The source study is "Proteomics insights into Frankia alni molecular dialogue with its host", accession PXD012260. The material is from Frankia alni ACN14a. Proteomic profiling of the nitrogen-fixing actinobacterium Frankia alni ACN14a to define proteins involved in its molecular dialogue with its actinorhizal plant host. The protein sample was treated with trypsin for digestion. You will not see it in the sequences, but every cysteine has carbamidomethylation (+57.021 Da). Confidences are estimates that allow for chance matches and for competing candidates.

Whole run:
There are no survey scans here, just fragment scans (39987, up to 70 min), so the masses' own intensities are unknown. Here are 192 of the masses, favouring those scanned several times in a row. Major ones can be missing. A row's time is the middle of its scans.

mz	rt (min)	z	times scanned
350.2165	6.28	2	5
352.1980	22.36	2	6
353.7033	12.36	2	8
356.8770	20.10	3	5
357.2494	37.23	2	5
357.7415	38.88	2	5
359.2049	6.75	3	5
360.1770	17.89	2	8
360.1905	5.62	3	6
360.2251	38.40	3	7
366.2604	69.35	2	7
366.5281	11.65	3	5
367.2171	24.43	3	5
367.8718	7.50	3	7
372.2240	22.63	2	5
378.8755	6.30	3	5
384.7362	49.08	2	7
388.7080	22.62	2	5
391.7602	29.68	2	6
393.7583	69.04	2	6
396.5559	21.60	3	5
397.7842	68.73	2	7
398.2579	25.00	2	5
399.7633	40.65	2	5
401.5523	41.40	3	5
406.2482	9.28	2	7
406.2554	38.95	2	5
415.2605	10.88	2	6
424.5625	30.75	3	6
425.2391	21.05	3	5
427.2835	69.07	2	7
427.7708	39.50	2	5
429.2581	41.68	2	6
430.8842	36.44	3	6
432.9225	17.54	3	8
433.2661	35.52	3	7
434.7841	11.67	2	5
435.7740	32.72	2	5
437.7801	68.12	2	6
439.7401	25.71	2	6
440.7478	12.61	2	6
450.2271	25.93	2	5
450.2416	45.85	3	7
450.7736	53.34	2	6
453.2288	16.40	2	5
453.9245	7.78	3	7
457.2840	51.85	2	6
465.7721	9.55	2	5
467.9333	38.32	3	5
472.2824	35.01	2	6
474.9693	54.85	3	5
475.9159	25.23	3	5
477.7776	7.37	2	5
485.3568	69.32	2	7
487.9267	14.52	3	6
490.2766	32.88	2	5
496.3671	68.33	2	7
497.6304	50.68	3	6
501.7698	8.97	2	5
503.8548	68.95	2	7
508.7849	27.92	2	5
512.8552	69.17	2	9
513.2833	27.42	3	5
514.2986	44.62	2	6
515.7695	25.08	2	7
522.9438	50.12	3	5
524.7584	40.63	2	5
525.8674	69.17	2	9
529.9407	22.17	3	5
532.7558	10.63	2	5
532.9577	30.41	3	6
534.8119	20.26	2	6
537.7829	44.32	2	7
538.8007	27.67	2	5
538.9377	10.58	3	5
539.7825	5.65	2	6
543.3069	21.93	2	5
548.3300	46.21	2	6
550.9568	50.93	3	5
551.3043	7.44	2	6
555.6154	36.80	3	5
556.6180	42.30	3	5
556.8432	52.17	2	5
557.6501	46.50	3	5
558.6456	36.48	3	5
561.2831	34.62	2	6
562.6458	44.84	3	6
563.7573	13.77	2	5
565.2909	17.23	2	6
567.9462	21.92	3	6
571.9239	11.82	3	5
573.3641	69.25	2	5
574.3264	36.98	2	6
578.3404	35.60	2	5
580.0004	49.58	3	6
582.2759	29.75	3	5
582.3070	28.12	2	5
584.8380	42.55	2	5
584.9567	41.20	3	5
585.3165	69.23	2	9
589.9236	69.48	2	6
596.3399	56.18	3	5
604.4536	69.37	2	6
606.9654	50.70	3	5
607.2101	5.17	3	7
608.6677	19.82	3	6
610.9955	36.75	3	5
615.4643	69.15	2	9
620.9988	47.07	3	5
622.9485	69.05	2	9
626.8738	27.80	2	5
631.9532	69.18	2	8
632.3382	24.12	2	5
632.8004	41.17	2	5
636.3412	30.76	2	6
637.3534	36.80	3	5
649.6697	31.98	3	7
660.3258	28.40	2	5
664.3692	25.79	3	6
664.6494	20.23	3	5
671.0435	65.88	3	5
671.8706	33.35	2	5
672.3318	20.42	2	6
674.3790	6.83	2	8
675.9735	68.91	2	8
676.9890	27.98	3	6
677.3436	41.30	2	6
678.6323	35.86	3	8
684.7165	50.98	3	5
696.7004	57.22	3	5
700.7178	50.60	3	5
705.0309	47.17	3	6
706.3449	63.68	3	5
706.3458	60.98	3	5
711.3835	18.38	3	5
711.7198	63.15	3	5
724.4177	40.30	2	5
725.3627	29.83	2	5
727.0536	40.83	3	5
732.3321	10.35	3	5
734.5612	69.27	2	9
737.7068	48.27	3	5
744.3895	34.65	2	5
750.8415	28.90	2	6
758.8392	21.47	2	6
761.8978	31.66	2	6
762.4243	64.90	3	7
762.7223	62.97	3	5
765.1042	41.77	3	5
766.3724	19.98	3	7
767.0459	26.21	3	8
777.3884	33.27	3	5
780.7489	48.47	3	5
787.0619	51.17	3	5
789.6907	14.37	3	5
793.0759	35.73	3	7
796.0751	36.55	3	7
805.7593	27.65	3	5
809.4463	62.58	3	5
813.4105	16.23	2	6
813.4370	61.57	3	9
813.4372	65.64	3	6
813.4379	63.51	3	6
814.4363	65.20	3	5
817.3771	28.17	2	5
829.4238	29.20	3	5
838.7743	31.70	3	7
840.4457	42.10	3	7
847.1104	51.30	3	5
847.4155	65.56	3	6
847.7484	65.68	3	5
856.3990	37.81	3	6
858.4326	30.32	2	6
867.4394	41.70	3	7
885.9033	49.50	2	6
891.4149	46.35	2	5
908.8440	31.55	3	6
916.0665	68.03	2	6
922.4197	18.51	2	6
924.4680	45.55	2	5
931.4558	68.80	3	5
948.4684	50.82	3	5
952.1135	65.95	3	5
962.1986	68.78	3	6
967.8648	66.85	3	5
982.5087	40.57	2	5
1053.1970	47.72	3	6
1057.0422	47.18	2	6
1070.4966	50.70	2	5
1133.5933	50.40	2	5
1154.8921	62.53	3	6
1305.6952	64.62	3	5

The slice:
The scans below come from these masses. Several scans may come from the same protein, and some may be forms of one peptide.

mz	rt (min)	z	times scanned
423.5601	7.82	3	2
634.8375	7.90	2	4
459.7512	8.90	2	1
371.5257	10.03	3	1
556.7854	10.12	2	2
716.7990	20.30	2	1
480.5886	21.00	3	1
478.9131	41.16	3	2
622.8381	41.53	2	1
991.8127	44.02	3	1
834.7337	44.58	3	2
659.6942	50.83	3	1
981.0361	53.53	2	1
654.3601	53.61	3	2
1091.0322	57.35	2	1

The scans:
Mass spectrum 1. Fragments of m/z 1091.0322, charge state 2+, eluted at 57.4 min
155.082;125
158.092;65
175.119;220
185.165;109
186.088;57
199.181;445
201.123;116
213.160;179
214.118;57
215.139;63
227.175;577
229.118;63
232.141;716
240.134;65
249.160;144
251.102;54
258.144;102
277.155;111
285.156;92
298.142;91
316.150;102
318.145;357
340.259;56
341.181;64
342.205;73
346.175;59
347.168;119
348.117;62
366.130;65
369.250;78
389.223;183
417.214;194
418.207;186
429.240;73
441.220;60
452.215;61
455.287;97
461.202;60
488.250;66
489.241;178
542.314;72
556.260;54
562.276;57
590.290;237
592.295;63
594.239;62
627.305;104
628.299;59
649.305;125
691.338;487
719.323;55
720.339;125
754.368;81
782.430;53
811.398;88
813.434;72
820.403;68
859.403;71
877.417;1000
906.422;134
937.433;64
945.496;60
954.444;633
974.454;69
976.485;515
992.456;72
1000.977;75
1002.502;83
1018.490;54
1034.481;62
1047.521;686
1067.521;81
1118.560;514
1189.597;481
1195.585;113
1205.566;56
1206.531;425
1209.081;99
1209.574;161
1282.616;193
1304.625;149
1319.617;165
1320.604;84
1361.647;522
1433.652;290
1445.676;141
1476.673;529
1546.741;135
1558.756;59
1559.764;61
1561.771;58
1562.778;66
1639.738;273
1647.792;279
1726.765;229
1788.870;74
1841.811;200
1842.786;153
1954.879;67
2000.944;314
Annotated peaks: 158.092 y1-NH3, 175.119 y1, 199.181 a2, 201.123 internal-LD-CO, 214.118 internal-AAA, 227.175 b2, 229.118 internal-LD, 232.141 y2, 251.102 internal-SY, 298.142 internal-LDS-H2O, 316.150 internal-LDS, 340.259 b3, 342.205 internal-LLD, 347.168 y3, 348.117 internal-DSY-H2O, 366.130 internal-DSY, 418.207 y4, 455.287 b4, 488.250 internal-VWTT, 489.241 y5, 542.314 b5, 590.290 y6, 691.338 y7, 820.403 b7, 974.454 b9-H2O, 976.485 y9, 992.456 b9, 1034.481 y20 2+, 1047.521 y10, 1118.560 y11, 1189.597 y12, 1205.566 b12, 1304.625 b13, 1361.647 y14, 1476.673 y15, 1639.738 y16, 1726.765 y17, 1954.879 y19
Peptide call: LLLDSYDGDAAAVWTTAADGR
Probability correct: 0.99
Close rivals: none

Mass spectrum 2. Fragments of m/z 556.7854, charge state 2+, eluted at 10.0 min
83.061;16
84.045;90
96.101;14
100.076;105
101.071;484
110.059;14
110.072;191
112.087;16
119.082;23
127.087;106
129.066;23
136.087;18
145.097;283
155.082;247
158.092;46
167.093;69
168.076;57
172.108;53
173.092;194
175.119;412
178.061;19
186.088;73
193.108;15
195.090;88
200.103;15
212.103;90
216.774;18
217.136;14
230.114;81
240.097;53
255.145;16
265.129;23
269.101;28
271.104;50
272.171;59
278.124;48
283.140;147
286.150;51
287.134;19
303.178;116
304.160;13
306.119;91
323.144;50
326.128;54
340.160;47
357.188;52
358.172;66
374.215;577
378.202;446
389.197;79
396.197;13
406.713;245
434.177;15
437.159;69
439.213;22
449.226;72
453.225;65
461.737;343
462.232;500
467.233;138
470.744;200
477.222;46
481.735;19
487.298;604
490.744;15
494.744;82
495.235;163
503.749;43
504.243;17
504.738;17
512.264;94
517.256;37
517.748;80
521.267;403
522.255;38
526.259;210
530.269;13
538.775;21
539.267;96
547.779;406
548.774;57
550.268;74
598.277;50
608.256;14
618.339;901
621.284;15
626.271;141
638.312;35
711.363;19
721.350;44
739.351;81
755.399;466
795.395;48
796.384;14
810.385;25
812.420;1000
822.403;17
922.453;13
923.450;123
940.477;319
Annotated peaks: 84.045 imm(Q-NH3), 101.071 imm(Q), 110.072 imm(H), 112.087 imm(R-NH3), 145.097 a2, 155.082 b2-H2O, 158.092 y1-NH3, 167.093 internal-GH-CO, 172.108 internal-AQ-CO, 173.092 b2, 175.119 y1, 186.088 internal-QG, 195.090 internal-GH, 200.103 internal-AQ, 212.103 internal-TQ-H2O, 230.114 internal-TQ, 283.140 b3-H2O, 286.150 y2-NH3, 287.134 internal-TQG, 303.178 y2, 323.144 internal-QGH, 326.128 internal-GHM, 340.160 b4-H2O, 357.188 y3-NH3, 358.172 b4, 374.215 y3, 378.202 y6 2+, 406.713 y7 2+, 439.213 internal-GHMI, 453.225 internal-HMIA, 462.232 y8-NH3 2+, 467.233 a5, 470.744 y8 2+, 477.222 b5-H2O, 487.298 y4, 495.235 b5, 512.264 y9-H2O 2+, 521.267 y9 2+, 547.779 p-H2O 2+, 598.277 a6, 608.256 b6-H2O, 618.339 y5, 626.271 b6, 711.363 a7, 721.350 b7-H2O, 739.351 b7, 755.399 y6, 795.395 y7-NH3, 810.385 b8, 812.420 y7, 923.450 y8-NH3, 940.477 y8
Peptide call: ATQGHMIAQR
Probability correct: 0.99
Close rivals: none

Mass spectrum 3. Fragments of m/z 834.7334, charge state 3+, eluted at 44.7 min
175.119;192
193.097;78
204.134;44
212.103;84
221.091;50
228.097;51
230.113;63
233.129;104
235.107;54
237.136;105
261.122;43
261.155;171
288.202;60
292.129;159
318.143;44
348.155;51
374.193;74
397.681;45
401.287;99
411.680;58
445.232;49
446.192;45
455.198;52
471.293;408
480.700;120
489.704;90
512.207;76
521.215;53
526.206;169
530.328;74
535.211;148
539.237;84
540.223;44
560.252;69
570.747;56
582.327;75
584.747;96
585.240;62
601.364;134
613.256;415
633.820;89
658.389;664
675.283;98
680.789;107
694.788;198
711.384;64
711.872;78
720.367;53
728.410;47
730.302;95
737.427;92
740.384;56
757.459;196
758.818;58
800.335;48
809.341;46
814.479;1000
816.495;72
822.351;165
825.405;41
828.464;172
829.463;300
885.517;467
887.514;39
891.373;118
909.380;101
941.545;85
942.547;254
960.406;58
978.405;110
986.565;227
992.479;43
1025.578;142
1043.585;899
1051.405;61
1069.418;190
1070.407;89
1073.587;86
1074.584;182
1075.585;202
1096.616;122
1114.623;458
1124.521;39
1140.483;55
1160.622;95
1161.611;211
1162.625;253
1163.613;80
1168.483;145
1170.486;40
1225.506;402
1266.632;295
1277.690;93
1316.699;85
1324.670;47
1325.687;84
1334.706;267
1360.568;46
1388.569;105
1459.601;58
Annotated peaks: 175.119 y1, 193.097 internal-GY-CO, 212.103 internal-AGT-H2O, 221.091 internal-GY, 230.113 internal-AGT, 235.107 internal-FS, 237.136 b2, 288.202 y2, 292.129 internal-GYA, 374.193 b3, 401.287 y3, 411.680 b7 2+, 445.232 b4, 446.192 b8-H2O 2+, 455.198 b8 2+, 526.206 b9-H2O 2+, 530.328 y4, 535.211 b9 2+, 560.252 b5, 584.747 b10 2+, 601.364 y5, 613.256 b11 2+, 658.389 y6, 675.283 b6, 694.788 b12 2+, 730.302 b13 2+, 757.459 y7, 758.818 b14 2+, 800.335 b15-H2O 2+, 809.341 b15 2+, 814.479 y8, 822.351 b7, 885.517 y9, 891.373 b8-H2O, 909.380 b8, 986.565 y10, 1025.578 y11-H2O, 1043.585 y11, 1051.405 b9-H2O, 1069.418 b9, 1096.616 y12-H2O, 1114.623 y12, 1124.521 y22-H2O 2+, 1140.483 a10, 1168.483 b10, 1225.506 b11, 1277.690 y13, 1316.699 y14-H2O, 1334.706 y14, 1360.568 a12, 1388.569 b12, 1459.601 b13
Peptide call: VHHADDFSCVGYAGTAGVGAELIR
Probability correct: 0.99
Close rivals: none

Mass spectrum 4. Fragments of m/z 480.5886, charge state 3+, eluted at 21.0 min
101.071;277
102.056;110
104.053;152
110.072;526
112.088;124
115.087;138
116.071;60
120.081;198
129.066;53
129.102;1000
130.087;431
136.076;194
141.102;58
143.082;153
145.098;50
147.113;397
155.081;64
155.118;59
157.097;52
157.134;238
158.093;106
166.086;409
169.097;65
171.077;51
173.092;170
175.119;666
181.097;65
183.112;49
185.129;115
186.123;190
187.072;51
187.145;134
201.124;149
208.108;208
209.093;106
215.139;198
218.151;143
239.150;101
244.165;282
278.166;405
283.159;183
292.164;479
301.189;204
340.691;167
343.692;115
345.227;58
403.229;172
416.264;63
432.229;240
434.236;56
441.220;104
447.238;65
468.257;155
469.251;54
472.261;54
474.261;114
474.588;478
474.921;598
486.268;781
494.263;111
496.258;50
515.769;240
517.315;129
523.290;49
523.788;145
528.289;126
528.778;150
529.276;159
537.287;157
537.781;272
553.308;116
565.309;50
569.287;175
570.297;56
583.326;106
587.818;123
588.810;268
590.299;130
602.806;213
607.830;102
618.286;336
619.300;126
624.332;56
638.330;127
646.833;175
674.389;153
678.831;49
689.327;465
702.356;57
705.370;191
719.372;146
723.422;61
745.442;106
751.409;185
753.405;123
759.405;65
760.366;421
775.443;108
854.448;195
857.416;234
Annotated peaks: 101.071 a1, 104.053 imm(M), 110.072 imm(H), 112.088 imm(R-NH3), 120.081 imm(F), 129.102 y1-H2O, 130.087 y1-NH3, 147.113 y1, 201.124 y2-NH3, 208.108 b2-H2O, 209.093 b2-NH3, 218.151 y2, 343.692 b6-NH3 2+, 447.238 y8 2+, 474.261 b8 2+, 474.588 p-H2O 3+, 474.921 p-NH3 3+, 494.263 b9-NH3 2+, 515.769 y9 2+, 537.287 b10-H2O 2+, 537.781 b10-NH3 2+, 590.299 y6, 602.806 b11-H2O 2+, 607.830 y11 2+, 638.330 b12-H2O 2+
Peptide call: QPALHRFPGSMAK
Probability correct: 0.99
Close rivals: none

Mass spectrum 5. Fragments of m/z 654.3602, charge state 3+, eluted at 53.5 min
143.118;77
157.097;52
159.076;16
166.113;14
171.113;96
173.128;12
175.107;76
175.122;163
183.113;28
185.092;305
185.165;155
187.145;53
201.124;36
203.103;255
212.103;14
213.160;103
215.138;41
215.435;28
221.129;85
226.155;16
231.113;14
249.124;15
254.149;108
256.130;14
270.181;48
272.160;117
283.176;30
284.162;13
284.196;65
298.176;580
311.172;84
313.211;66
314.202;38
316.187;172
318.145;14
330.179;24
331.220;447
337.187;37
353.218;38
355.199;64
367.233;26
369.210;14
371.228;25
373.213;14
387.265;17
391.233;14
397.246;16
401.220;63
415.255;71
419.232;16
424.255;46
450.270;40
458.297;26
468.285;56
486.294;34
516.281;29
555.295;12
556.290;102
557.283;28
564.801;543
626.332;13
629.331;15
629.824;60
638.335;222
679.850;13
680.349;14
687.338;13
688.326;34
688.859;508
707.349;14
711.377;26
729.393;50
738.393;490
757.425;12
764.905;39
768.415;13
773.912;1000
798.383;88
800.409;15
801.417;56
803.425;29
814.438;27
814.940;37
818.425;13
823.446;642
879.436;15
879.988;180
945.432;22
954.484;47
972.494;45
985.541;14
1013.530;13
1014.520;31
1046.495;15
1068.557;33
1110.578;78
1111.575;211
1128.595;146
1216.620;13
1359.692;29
Annotated peaks: 143.118 internal-VA-CO, 157.097 internal-GV, 166.113 y2 2+, 171.113 internal-VA, 173.128 internal-VT-CO, 175.107 a2, 175.122 y1, 183.113 internal-VT-H2O, 185.092 b2-H2O, 185.165 internal-IV-CO, 187.145 internal-TI-CO, 201.124 internal-VT, 203.103 b2, 212.103 internal-PGG, 213.160 internal-IV, 215.138 internal-TI, 221.129 internal-TF-CO, 231.113 internal-TF-H2O, 249.124 internal-TF, 254.149 internal-AVT-H2O, 270.181 internal-VAV, 272.160 internal-AVT, 284.196 internal-IVA, 298.176 b3-H2O, 311.172 internal-PGGV, 313.211 y2-H2O, 316.187 b3, 331.220 y2, 371.228 internal-VAVT, 397.246 b4-H2O, 401.220 internal-GVIM, 415.255 b4, 419.232 internal-AVTF, 424.255 internal-PGGVI, 458.297 a5, 468.285 b5-H2O, 486.294 b5, 555.295 internal-PGGVIM, 556.290 y5-H2O, 557.283 y5-NH3, 564.801 y11 2+, 629.331 y12-H2O 2+, 629.824 y12-NH3 2+, 638.335 y12 2+, 679.850 y13-H2O 2+, 680.349 y13-NH3 2+, 687.338 y6-H2O, 688.326 y6-NH3, 688.859 y13 2+, 729.393 y14-H2O 2+, 738.393 y14 2+, 764.905 y15-H2O 2+, 773.912 y15 2+, 814.438 y16-H2O 2+, 814.940 y16-NH3 2+, 818.425 y7, 823.446 y16 2+, 879.988 y17 2+, 1013.530 y10-H2O, 1014.520 y10-NH3, 1110.578 y11-H2O, 1111.575 y11-NH3, 1128.595 y11, 1359.692 y13-NH3
Peptide call: TTIVAVTFPGGVIMAGDRR
Probability correct: 0.99
Close rivals: none

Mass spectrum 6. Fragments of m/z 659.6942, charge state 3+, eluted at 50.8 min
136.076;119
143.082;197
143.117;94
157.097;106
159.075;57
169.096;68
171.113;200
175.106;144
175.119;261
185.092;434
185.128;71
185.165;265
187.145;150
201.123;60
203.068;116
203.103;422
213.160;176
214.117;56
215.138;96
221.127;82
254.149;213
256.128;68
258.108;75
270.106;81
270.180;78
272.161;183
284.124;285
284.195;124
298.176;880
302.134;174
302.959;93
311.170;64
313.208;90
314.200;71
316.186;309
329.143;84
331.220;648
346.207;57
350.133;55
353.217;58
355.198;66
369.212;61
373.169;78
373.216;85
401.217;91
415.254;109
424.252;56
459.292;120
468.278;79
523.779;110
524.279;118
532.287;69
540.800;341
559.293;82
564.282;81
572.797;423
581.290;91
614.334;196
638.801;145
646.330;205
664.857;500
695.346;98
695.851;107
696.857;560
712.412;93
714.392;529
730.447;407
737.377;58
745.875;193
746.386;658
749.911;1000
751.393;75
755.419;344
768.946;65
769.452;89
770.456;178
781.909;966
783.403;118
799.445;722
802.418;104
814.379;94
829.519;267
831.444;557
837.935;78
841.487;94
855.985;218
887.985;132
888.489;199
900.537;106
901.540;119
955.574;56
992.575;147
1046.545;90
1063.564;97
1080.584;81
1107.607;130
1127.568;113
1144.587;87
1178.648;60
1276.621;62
Compared with scan 5, this peptide measures about 16.00 Da heavier. Shared peaks include that scan's b2, b3, b4, y1 and y2. Moved by the same mass, divided by the ion's charge: scan 5's y11 to 1144.587, y11 2+ to 572.797, y12 2+ to 646.330, y13 2+ to 696.857, y14 2+ to 746.386.
Annotated peaks: 175.106 a2, 175.119 y1, 185.092 b2-H2O, 203.103 b2, 214.117 internal-GGV, 254.149 internal-AVT-H2O, 270.180 internal-VAV, 272.161 internal-AVT, 284.195 internal-IVA, 298.176 b3-H2O, 311.170 internal-PGGV, 313.208 y2-H2O, 316.186 b3, 331.220 y2, 415.254 b4, 424.252 internal-PGGVI, 468.278 b5-H2O, 540.800 y11-CH4SO 2+, 564.282 y11-NH3 2+, 572.797 y11 2+, 614.334 y12-CH4SO 2+, 646.330 y12 2+, 664.857 y13-CH4SO 2+, 696.857 y13 2+, 714.392 y14-CH4SO 2+, 746.386 y14 2+, 749.911 y15-CH4SO 2+, 781.909 y15 2+, 799.445 y16-CH4SO 2+, 831.444 y16 2+, 855.985 y17-CH4SO 2+, 887.985 y17 2+, 888.489 y17 2+ 13C, 1080.584 y11-CH4SO, 1127.568 y11-NH3, 1144.587 y11
Peptide call: TTIVAVTFPGGVIM[+15.9949]AGDRR
Probability correct: 0.95
Close rivals: none

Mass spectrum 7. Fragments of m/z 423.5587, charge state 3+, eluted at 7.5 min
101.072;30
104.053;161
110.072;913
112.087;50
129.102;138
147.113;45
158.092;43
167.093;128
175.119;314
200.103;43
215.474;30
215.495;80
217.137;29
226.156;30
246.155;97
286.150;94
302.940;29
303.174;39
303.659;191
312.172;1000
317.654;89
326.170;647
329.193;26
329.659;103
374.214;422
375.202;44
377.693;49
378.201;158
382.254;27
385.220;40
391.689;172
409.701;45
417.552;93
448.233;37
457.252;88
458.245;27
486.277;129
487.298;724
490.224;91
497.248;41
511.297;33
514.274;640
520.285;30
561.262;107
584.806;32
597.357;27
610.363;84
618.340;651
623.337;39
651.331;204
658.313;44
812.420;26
Relative to scan 2, the neutral mass is about 156.10 Da heavier. Shared peaks include that scan's y1, y2, y3, y4, y5, y6 2+ and y7. Shifted by that mass: that scan's b2 to 329.193 (b3 here), b4 to 514.274 (b5 here), b5 to 651.331 (b6 here).
Annotated peaks: 101.072 imm(Q), 104.053 imm(M), 110.072 imm(H), 112.087 imm(R-NH3), 158.092 y1-NH3, 175.119 y1, 200.103 internal-AQ, 286.150 y2-NH3, 303.174 y2, 317.654 b6-NH3 2+, 326.170 b6 2+, 329.193 b3, 374.214 y3, 378.201 y6 2+, 391.689 b7 2+, 417.552 p-H2O 3+, 448.233 b8 2+, 457.252 b4, 486.277 a5, 487.298 y4, 497.248 b5-NH3, 514.274 b5, 618.340 y5, 623.337 a6, 651.331 b6, 812.420 y7
Peptide call: RATQGHMIAQR
Probability correct: 0.99
Close rivals: none

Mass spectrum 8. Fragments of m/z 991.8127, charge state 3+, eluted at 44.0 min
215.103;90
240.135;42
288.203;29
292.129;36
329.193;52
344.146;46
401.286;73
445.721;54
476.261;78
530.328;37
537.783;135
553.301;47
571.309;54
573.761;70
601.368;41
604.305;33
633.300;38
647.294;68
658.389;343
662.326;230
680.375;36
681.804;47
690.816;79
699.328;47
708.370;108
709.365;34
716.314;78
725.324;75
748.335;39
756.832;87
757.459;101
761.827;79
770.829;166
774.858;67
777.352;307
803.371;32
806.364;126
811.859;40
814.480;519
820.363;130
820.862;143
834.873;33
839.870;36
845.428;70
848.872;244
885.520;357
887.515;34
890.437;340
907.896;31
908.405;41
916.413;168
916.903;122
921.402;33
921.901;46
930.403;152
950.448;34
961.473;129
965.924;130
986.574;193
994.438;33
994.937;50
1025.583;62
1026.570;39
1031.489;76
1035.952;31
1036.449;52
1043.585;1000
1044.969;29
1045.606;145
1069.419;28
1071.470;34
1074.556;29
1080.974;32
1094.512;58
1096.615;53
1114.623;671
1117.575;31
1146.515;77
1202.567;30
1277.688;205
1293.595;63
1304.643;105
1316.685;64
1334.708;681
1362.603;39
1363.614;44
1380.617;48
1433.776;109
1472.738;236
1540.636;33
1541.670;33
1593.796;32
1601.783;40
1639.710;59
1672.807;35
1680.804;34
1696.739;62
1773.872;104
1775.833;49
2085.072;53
Against scan 3, this peptide measures about 471.24 Da heavier. Shared peaks include scan 3's y7, y8, y9, y10, y11, y12, y13 and y14. Shifted by that mass: scan 3's b2 to 708.370 (b6 here), b3 to 845.428 (b7 here), b5 to 1031.489 (b9 here), b6 to 1146.515 (b10 here), b7 to 1293.595 (b11 here).
Annotated peaks: 215.103 b2, 288.203 y2, 292.129 internal-GYA, 344.146 b3, 401.286 y3, 530.328 y4, 553.301 b5-H2O, 571.309 b5, 573.761 b10 2+, 601.368 y5, 647.294 b11 2+, 658.389 y6, 680.375 a6, 681.804 b12-H2O 2+, 690.816 b12 2+, 708.370 b6, 757.459 y7, 761.827 b13-H2O 2+, 770.829 b13 2+, 811.859 b14-NH3 2+, 814.480 y8, 820.363 b14 2+, 820.862 b14 2+ 13C, 839.870 b15-H2O 2+, 845.428 b7, 848.872 b15 2+, 885.520 y9, 921.402 b16-H2O 2+, 921.901 b16-NH3 2+, 930.403 b16 2+, 965.924 b17 2+, 986.574 y10, 994.438 b18 2+, 994.937 b18 2+ 13C, 1025.583 y11-H2O, 1026.570 y11-NH3, 1031.489 b9, 1035.952 b19-H2O 2+, 1036.449 b19-NH3 2+, 1043.585 y11, 1044.969 b19 2+, 1071.470 b20-H2O 2+, 1096.615 y12-H2O, 1114.623 y12, 1146.515 b10, 1277.688 y13, 1293.595 b11, 1316.685 y14-H2O, 1334.708 y14, 1362.603 b12-H2O, 1363.614 b12-H2O 13C, 1380.617 b12, 1433.776 y15, 1540.636 b13, 1593.796 y16, 1639.710 b14, 1696.739 b15
Peptide call: DVEKVHHADDFSCVGYAGTAGVGAELIR
Probability correct: 0.99
Close rivals: none

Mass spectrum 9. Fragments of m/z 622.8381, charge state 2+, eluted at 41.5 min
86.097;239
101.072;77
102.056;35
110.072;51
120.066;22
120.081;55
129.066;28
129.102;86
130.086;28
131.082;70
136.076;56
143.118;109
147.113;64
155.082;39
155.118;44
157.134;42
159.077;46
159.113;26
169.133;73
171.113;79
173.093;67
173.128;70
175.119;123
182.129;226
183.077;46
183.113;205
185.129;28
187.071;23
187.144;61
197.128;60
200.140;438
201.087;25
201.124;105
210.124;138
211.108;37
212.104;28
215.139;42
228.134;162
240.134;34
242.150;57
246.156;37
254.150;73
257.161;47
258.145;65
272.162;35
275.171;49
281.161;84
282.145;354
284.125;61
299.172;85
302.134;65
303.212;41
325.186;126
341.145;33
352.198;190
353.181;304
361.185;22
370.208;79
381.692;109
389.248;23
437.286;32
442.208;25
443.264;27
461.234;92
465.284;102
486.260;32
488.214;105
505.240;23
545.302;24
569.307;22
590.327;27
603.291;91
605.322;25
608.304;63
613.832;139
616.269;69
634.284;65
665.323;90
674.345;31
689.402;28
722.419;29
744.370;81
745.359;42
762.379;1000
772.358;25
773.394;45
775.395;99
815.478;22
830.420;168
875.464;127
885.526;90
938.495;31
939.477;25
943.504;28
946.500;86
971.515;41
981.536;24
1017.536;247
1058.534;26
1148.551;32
Annotated peaks: 86.097 imm(L/I), 101.072 a1, 102.056 imm(E), 120.081 imm(F), 129.102 y1-H2O, 130.086 y1-NH3, 143.118 internal-VA-CO, 147.113 y1, 155.082 internal-PG, 157.134 internal-AL-CO, 159.077 internal-GE-CO, 171.113 internal-VA, 185.129 internal-AL, 187.071 internal-GE, 200.140 a2, 210.124 b2-H2O, 211.108 b2-NH3, 228.134 b2, 242.150 internal-VAA, 257.161 y2-H2O, 258.145 y2-NH3, 275.171 y2, 281.161 b3-H2O, 282.145 b3-NH3, 299.172 b3, 352.198 b4-H2O, 353.181 b4-NH3, 370.208 b4, 381.692 y7 2+, 461.234 y4, 465.284 b5-H2O, 488.214 internal-PGFGE, 608.304 y5, 613.832 p-H2O 2+, 616.269 internal-PGFGEQ, 665.323 y6, 744.370 y7-H2O, 762.379 y7, 875.464 y8, 946.500 y9, 1017.536 y10
Peptide call: QVAALPGFGEQK
Probability correct: 0.99
Close rivals: none

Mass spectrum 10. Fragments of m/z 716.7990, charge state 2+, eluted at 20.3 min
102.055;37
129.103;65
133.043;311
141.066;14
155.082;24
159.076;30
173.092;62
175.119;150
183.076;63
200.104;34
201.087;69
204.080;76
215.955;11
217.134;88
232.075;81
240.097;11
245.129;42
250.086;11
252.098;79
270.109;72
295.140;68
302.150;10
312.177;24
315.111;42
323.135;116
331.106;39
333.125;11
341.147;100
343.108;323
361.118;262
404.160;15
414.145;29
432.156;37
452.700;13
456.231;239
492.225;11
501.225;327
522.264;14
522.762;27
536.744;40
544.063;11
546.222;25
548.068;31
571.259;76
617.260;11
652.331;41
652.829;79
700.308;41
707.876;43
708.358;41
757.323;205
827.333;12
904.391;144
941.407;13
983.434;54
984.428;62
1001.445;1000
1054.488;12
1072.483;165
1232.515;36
Annotated peaks: 102.055 a1, 133.043 imm(C(cam)), 173.092 a2, 175.119 y1, 183.076 b2-H2O, 201.087 b2, 204.080 internal-AC-CO, 217.134 internal-PF-CO, 232.075 internal-AC, 245.129 internal-PF, 302.150 internal-PFG, 312.177 y2, 333.125 a3, 343.108 b3-H2O, 361.118 b3, 404.160 a4, 414.145 b4-H2O, 432.156 b4, 452.700 y8 2+, 456.231 y4, 492.225 y9-H2O 2+, 501.225 y9 2+, 536.744 y10 2+, 546.222 internal-PFGED, 571.259 y5, 700.308 y6, 757.323 y7, 904.391 y8, 983.434 y9-H2O, 1001.445 y9, 1072.483 y10, 1232.515 y11
Peptide call: EACAPFGEDGSHR
Probability correct: 0.99
Close rivals: none

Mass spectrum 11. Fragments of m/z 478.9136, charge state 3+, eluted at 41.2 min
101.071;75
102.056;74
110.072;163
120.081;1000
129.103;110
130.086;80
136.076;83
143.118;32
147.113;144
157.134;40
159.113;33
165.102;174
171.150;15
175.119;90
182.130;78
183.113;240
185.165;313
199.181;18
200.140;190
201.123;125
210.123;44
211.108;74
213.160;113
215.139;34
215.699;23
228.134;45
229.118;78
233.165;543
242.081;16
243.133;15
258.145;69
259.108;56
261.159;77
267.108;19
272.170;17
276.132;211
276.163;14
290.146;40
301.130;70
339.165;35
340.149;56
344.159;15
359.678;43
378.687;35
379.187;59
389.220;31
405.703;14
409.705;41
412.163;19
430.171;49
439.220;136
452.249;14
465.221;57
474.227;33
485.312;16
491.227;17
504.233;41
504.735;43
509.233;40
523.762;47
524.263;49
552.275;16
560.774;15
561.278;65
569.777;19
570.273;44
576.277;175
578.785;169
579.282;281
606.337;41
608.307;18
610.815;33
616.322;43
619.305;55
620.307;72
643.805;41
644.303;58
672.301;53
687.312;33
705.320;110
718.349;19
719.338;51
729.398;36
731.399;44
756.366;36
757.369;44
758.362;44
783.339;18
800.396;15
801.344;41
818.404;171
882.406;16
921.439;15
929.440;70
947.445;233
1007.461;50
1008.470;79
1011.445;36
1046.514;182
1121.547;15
Annotated peaks: 101.071 imm(Q), 102.056 imm(E), 110.072 imm(H), 120.081 imm(F), 129.103 y1-H2O, 130.086 y1-NH3, 136.076 imm(Y), 147.113 y1, 200.140 internal-QV-CO, 201.123 internal-VE-CO, 211.108 y3-H2O 2+, 215.139 internal-EL-CO, 228.134 internal-QV, 229.118 internal-VE, 233.165 a2, 243.133 internal-EL, 258.145 y2-H2O, 261.159 b2, 267.108 internal-EH, 276.132 internal-FQ, 301.130 internal-HY, 344.159 y5-H2O 2+, 389.220 b3, 409.705 y6 2+, 412.163 internal-EHY-H2O, 430.171 internal-EHY, 439.220 y3, 465.221 y7-H2O 2+, 474.227 y7 2+, 509.233 internal-ELEH, 523.762 y8 2+, 524.263 y8 2+ 13C, 576.277 y4, 578.785 y9-H2O 2+, 579.282 y9-NH3 2+, 687.312 y5-H2O, 705.320 y5, 800.396 y6-H2O, 818.404 y6, 929.440 y7-H2O, 947.445 y7, 1046.514 y8
Peptide call: LFQVELEHYEK
Probability correct: 0.99
Close rivals: none

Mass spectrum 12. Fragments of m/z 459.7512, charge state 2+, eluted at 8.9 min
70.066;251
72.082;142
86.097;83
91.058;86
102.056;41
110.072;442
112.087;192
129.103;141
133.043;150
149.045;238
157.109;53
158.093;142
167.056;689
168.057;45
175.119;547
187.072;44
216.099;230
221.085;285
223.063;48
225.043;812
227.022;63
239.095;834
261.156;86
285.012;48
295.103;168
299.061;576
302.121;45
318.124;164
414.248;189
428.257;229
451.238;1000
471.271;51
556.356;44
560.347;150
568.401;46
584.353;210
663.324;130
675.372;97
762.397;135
Annotated peaks: 72.082 imm(V), 86.097 imm(L/I), 112.087 imm(R-NH3), 133.043 imm(C(cam)), 157.109 y1-H2O, 158.093 y1-NH3, 175.119 y1, 318.124 y2-NH3, 451.238 p-NH3 2+, 471.271 b4, 556.356 a5, 584.353 b5, 663.324 y5, 762.397 y6
Peptide call: RVQSLCR
Probability correct: 0.99
Close rivals: none

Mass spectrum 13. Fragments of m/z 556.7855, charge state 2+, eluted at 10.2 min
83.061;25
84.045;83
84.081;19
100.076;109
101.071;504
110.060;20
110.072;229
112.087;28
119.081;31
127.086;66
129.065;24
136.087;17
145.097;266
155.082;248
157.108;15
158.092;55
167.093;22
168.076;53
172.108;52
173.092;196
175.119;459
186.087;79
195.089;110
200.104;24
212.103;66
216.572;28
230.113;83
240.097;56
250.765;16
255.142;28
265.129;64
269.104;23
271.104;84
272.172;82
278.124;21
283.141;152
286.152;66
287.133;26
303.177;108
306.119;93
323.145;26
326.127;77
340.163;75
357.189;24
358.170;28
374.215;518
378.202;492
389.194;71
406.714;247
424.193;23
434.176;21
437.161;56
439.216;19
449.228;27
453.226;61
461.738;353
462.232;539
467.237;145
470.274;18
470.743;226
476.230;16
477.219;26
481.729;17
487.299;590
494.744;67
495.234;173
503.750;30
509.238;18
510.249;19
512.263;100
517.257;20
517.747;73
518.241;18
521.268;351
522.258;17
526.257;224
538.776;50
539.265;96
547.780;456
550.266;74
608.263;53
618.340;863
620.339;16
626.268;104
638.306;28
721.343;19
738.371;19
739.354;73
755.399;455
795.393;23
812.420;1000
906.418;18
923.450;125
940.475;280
The same precursor as scan 2 and at about the same time. Shared peaks include that scan's y5, y6, y6 2+, y7, y7 2+, y8, y8 2+ and y9 2+.
Annotated peaks: 84.045 imm(Q-NH3), 101.071 imm(Q), 110.072 imm(H), 112.087 imm(R-NH3), 145.097 a2, 155.082 b2-H2O, 157.108 y1-H2O, 158.092 y1-NH3, 167.093 internal-GH-CO, 172.108 internal-AQ-CO, 173.092 b2, 175.119 y1, 186.087 internal-QG, 195.089 internal-GH, 200.104 internal-AQ, 212.103 internal-TQ-H2O, 230.113 internal-TQ, 283.141 b3-H2O, 286.152 y2-NH3, 287.133 internal-TQG, 303.177 y2, 323.145 internal-QGH, 326.127 internal-GHM, 340.163 b4-H2O, 357.189 y3-NH3, 358.170 b4, 374.215 y3, 378.202 y6 2+, 406.714 y7 2+, 424.193 internal-TQGH, 439.216 internal-GHMI, 453.226 internal-HMIA, 462.232 y8-NH3 2+, 467.237 a5, 470.274 y4-NH3, 470.743 y8 2+, 477.219 b5-H2O, 487.299 y4, 495.234 b5, 512.263 y9-H2O 2+, 521.268 y9 2+, 547.780 p-H2O 2+, 608.263 b6-H2O, 618.340 y5, 626.268 b6, 721.343 b7-H2O, 738.371 y6-NH3, 739.354 b7, 755.399 y6, 795.393 y7-NH3, 812.420 y7, 923.450 y8-NH3, 940.475 y8
Peptide call: ATQGHMIAQR
Probability correct: 0.99
Close rivals: none

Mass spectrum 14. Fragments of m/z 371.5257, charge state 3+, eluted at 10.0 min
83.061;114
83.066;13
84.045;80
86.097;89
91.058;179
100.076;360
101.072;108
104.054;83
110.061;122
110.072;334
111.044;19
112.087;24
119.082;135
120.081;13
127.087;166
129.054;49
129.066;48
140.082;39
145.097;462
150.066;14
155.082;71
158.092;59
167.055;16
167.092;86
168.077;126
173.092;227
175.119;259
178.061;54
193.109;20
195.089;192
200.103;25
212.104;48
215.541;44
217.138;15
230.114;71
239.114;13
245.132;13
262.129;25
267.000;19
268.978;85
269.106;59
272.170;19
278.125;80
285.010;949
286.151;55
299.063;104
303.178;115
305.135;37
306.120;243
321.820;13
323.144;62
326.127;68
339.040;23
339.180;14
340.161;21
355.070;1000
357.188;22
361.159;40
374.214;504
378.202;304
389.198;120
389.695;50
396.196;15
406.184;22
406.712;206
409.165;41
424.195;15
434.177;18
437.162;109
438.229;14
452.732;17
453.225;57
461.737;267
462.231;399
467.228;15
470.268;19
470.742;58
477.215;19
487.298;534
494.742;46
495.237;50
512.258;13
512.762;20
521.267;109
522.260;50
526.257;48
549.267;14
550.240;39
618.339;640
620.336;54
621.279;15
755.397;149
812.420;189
The same neutral mass as scan 2, in a different charge state and at about the same time. Shared peaks include that scan's y4, y5, y6, y6 2+, y7, y7 2+, y8 2+ and y9 2+.
Annotated peaks: 84.045 imm(Q-NH3), 86.097 imm(L/I), 101.072 imm(Q), 104.054 imm(M), 110.072 imm(H), 112.087 imm(R-NH3), 145.097 a2, 155.082 b2-H2O, 158.092 y1-NH3, 167.092 internal-GH-CO, 173.092 b2, 175.119 y1, 195.089 internal-GH, 200.103 internal-AQ, 212.104 internal-TQ-H2O, 217.138 internal-MI-CO, 230.114 internal-TQ, 239.114 b5-H2O 2+, 245.132 internal-MI, 269.106 internal-HM, 286.151 y2-NH3, 303.178 y2, 323.144 internal-QGH, 326.127 internal-GHM, 340.161 b4-H2O, 357.188 y3-NH3, 374.214 y3, 378.202 y6 2+, 406.712 y7 2+, 424.195 internal-TQGH, 453.225 internal-HMIA, 462.231 y8-NH3 2+, 470.268 y4-NH3, 470.742 y8 2+, 487.298 y4, 512.258 y9-H2O 2+, 521.267 y9 2+, 618.339 y5, 755.397 y6, 812.420 y7
Peptide call: ATQGHMIAQR
Probability correct: 0.99
Close rivals: none

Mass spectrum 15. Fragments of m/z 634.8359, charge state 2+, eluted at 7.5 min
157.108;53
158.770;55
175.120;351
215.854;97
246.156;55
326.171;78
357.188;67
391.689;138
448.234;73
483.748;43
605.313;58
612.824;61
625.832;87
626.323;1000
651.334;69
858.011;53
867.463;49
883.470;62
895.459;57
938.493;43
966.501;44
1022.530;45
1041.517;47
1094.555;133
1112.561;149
Same neutral mass as scan 7, at another charge and at about the same time. The peaks in common include that scan's b6, b6 2+, b7 2+, b8 2+ and y1.
Annotated peaks: 157.108 y1-H2O, 175.120 y1, 326.171 b6 2+, 357.188 y3-NH3, 391.689 b7 2+, 448.234 b8 2+, 483.748 b9 2+, 625.832 p-H2O 2+, 626.323 p-NH3 2+, 651.334 b6, 867.463 a8, 895.459 b8, 966.501 b9, 1041.517 y9, 1094.555 b10, 1112.561 y10
Peptide call: RATQGHMIAQR
Probability correct: 0.99
Close rivals: none

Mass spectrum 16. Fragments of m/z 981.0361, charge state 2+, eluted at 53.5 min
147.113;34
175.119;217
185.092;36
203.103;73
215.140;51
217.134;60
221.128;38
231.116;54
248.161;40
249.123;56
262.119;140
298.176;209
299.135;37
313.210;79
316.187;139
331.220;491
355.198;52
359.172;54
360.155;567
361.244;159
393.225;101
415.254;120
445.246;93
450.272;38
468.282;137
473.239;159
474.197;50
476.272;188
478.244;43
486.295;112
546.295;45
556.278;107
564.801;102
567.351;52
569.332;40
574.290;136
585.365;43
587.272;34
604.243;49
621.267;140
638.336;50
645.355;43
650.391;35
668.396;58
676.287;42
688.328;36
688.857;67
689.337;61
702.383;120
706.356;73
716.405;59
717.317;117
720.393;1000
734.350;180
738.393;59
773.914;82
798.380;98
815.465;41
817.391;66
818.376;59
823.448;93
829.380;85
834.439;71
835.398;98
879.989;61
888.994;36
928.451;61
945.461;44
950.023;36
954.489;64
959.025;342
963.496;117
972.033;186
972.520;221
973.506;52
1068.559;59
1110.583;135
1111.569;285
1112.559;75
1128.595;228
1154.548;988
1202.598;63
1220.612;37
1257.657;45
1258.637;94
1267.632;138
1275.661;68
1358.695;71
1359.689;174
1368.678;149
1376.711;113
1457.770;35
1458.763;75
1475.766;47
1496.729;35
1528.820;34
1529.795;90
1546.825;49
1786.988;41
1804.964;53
Same neutral mass as scan 5, at another charge and at about the same time. The peaks in common include scan 5's y11, y11 2+, y12 2+, y13 2+, y14 2+, y15 2+, y16 2+ and y17 2+.
Annotated peaks: 175.119 y1, 185.092 b2-H2O, 203.103 b2, 298.176 b3-H2O, 313.210 y2-H2O, 316.187 b3, 331.220 y2, 359.172 internal-FPGG, 415.254 b4, 445.246 internal-VTFP, 468.282 b5-H2O, 486.295 b5, 564.801 y11 2+, 567.351 b6-H2O, 585.365 b6, 638.336 y12 2+, 668.396 b7-H2O, 688.328 y6-NH3, 688.857 y13 2+, 738.393 y14 2+, 773.914 y15 2+, 815.465 b8-H2O, 823.448 y16 2+, 879.989 y17 2+, 972.033 p-H2O 2+, 972.520 p-NH3 2+, 1110.583 y11-H2O, 1111.569 y11-NH3, 1128.595 y11, 1257.657 y12-H2O, 1258.637 y12-NH3, 1275.661 y12, 1358.695 y13-H2O, 1359.689 y13-NH3, 1376.711 y13, 1457.770 y14-H2O, 1458.763 y14-NH3, 1475.766 y14, 1528.820 y15-H2O, 1529.795 y15-NH3, 1546.825 y15
Peptide call: TTIVAVTFPGGVIMAGDRR
Probability correct: 0.99
Close rivals: none

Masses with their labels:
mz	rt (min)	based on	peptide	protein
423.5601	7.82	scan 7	RATQGHMIAQR	prcB
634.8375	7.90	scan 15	RATQGHMIAQR	prcB
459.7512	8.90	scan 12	RVQSLCR	HhH-GPD domain-containing protein (Q0RT68)
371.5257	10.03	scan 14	ATQGHMIAQR	prcB
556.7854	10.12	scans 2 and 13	ATQGHMIAQR	prcB
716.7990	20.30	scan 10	EACAPFGEDGSHR	HhH-GPD domain-containing protein (Q0RT68)
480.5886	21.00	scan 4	QPALHRFPGSMAK	HhH-GPD domain-containing protein (Q0RT68)
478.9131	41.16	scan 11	LFQVELEHYEK	prcB
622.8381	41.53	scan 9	QVAALPGFGEQK	HhH-GPD domain-containing protein (Q0RT68)
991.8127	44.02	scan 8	DVEKVHHADDFSCVGYAGTAGVGAELIR	prcB
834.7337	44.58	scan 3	VHHADDFSCVGYAGTAGVGAELIR	prcB
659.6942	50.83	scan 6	TTIVAVTFPGGVIM[+15.9949]AGDRR	prcB
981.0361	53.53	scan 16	TTIVAVTFPGGVIMAGDRR	prcB
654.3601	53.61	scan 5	TTIVAVTFPGGVIMAGDRR	prcB
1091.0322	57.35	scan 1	LLLDSYDGDAAAVWTTAADGR	HhH-GPD domain-containing protein (Q0RT68)

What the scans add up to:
- Scans 1, 4, 9, 10 and 12: 5 peptides of HhH-GPD domain-containing protein (FRAAL0558, Q0RT68). These scans cover residues 79-119, 124-135 and 156-168 of its 195 residues.
- Scans 2, 3, 5, 6, 7, 8, 11, 13, 14, 15 and 16: 6 peptides of Proteasome subunit beta (prcB, Q0RLT7). These scans cover residues 53-120 of its 274 residues.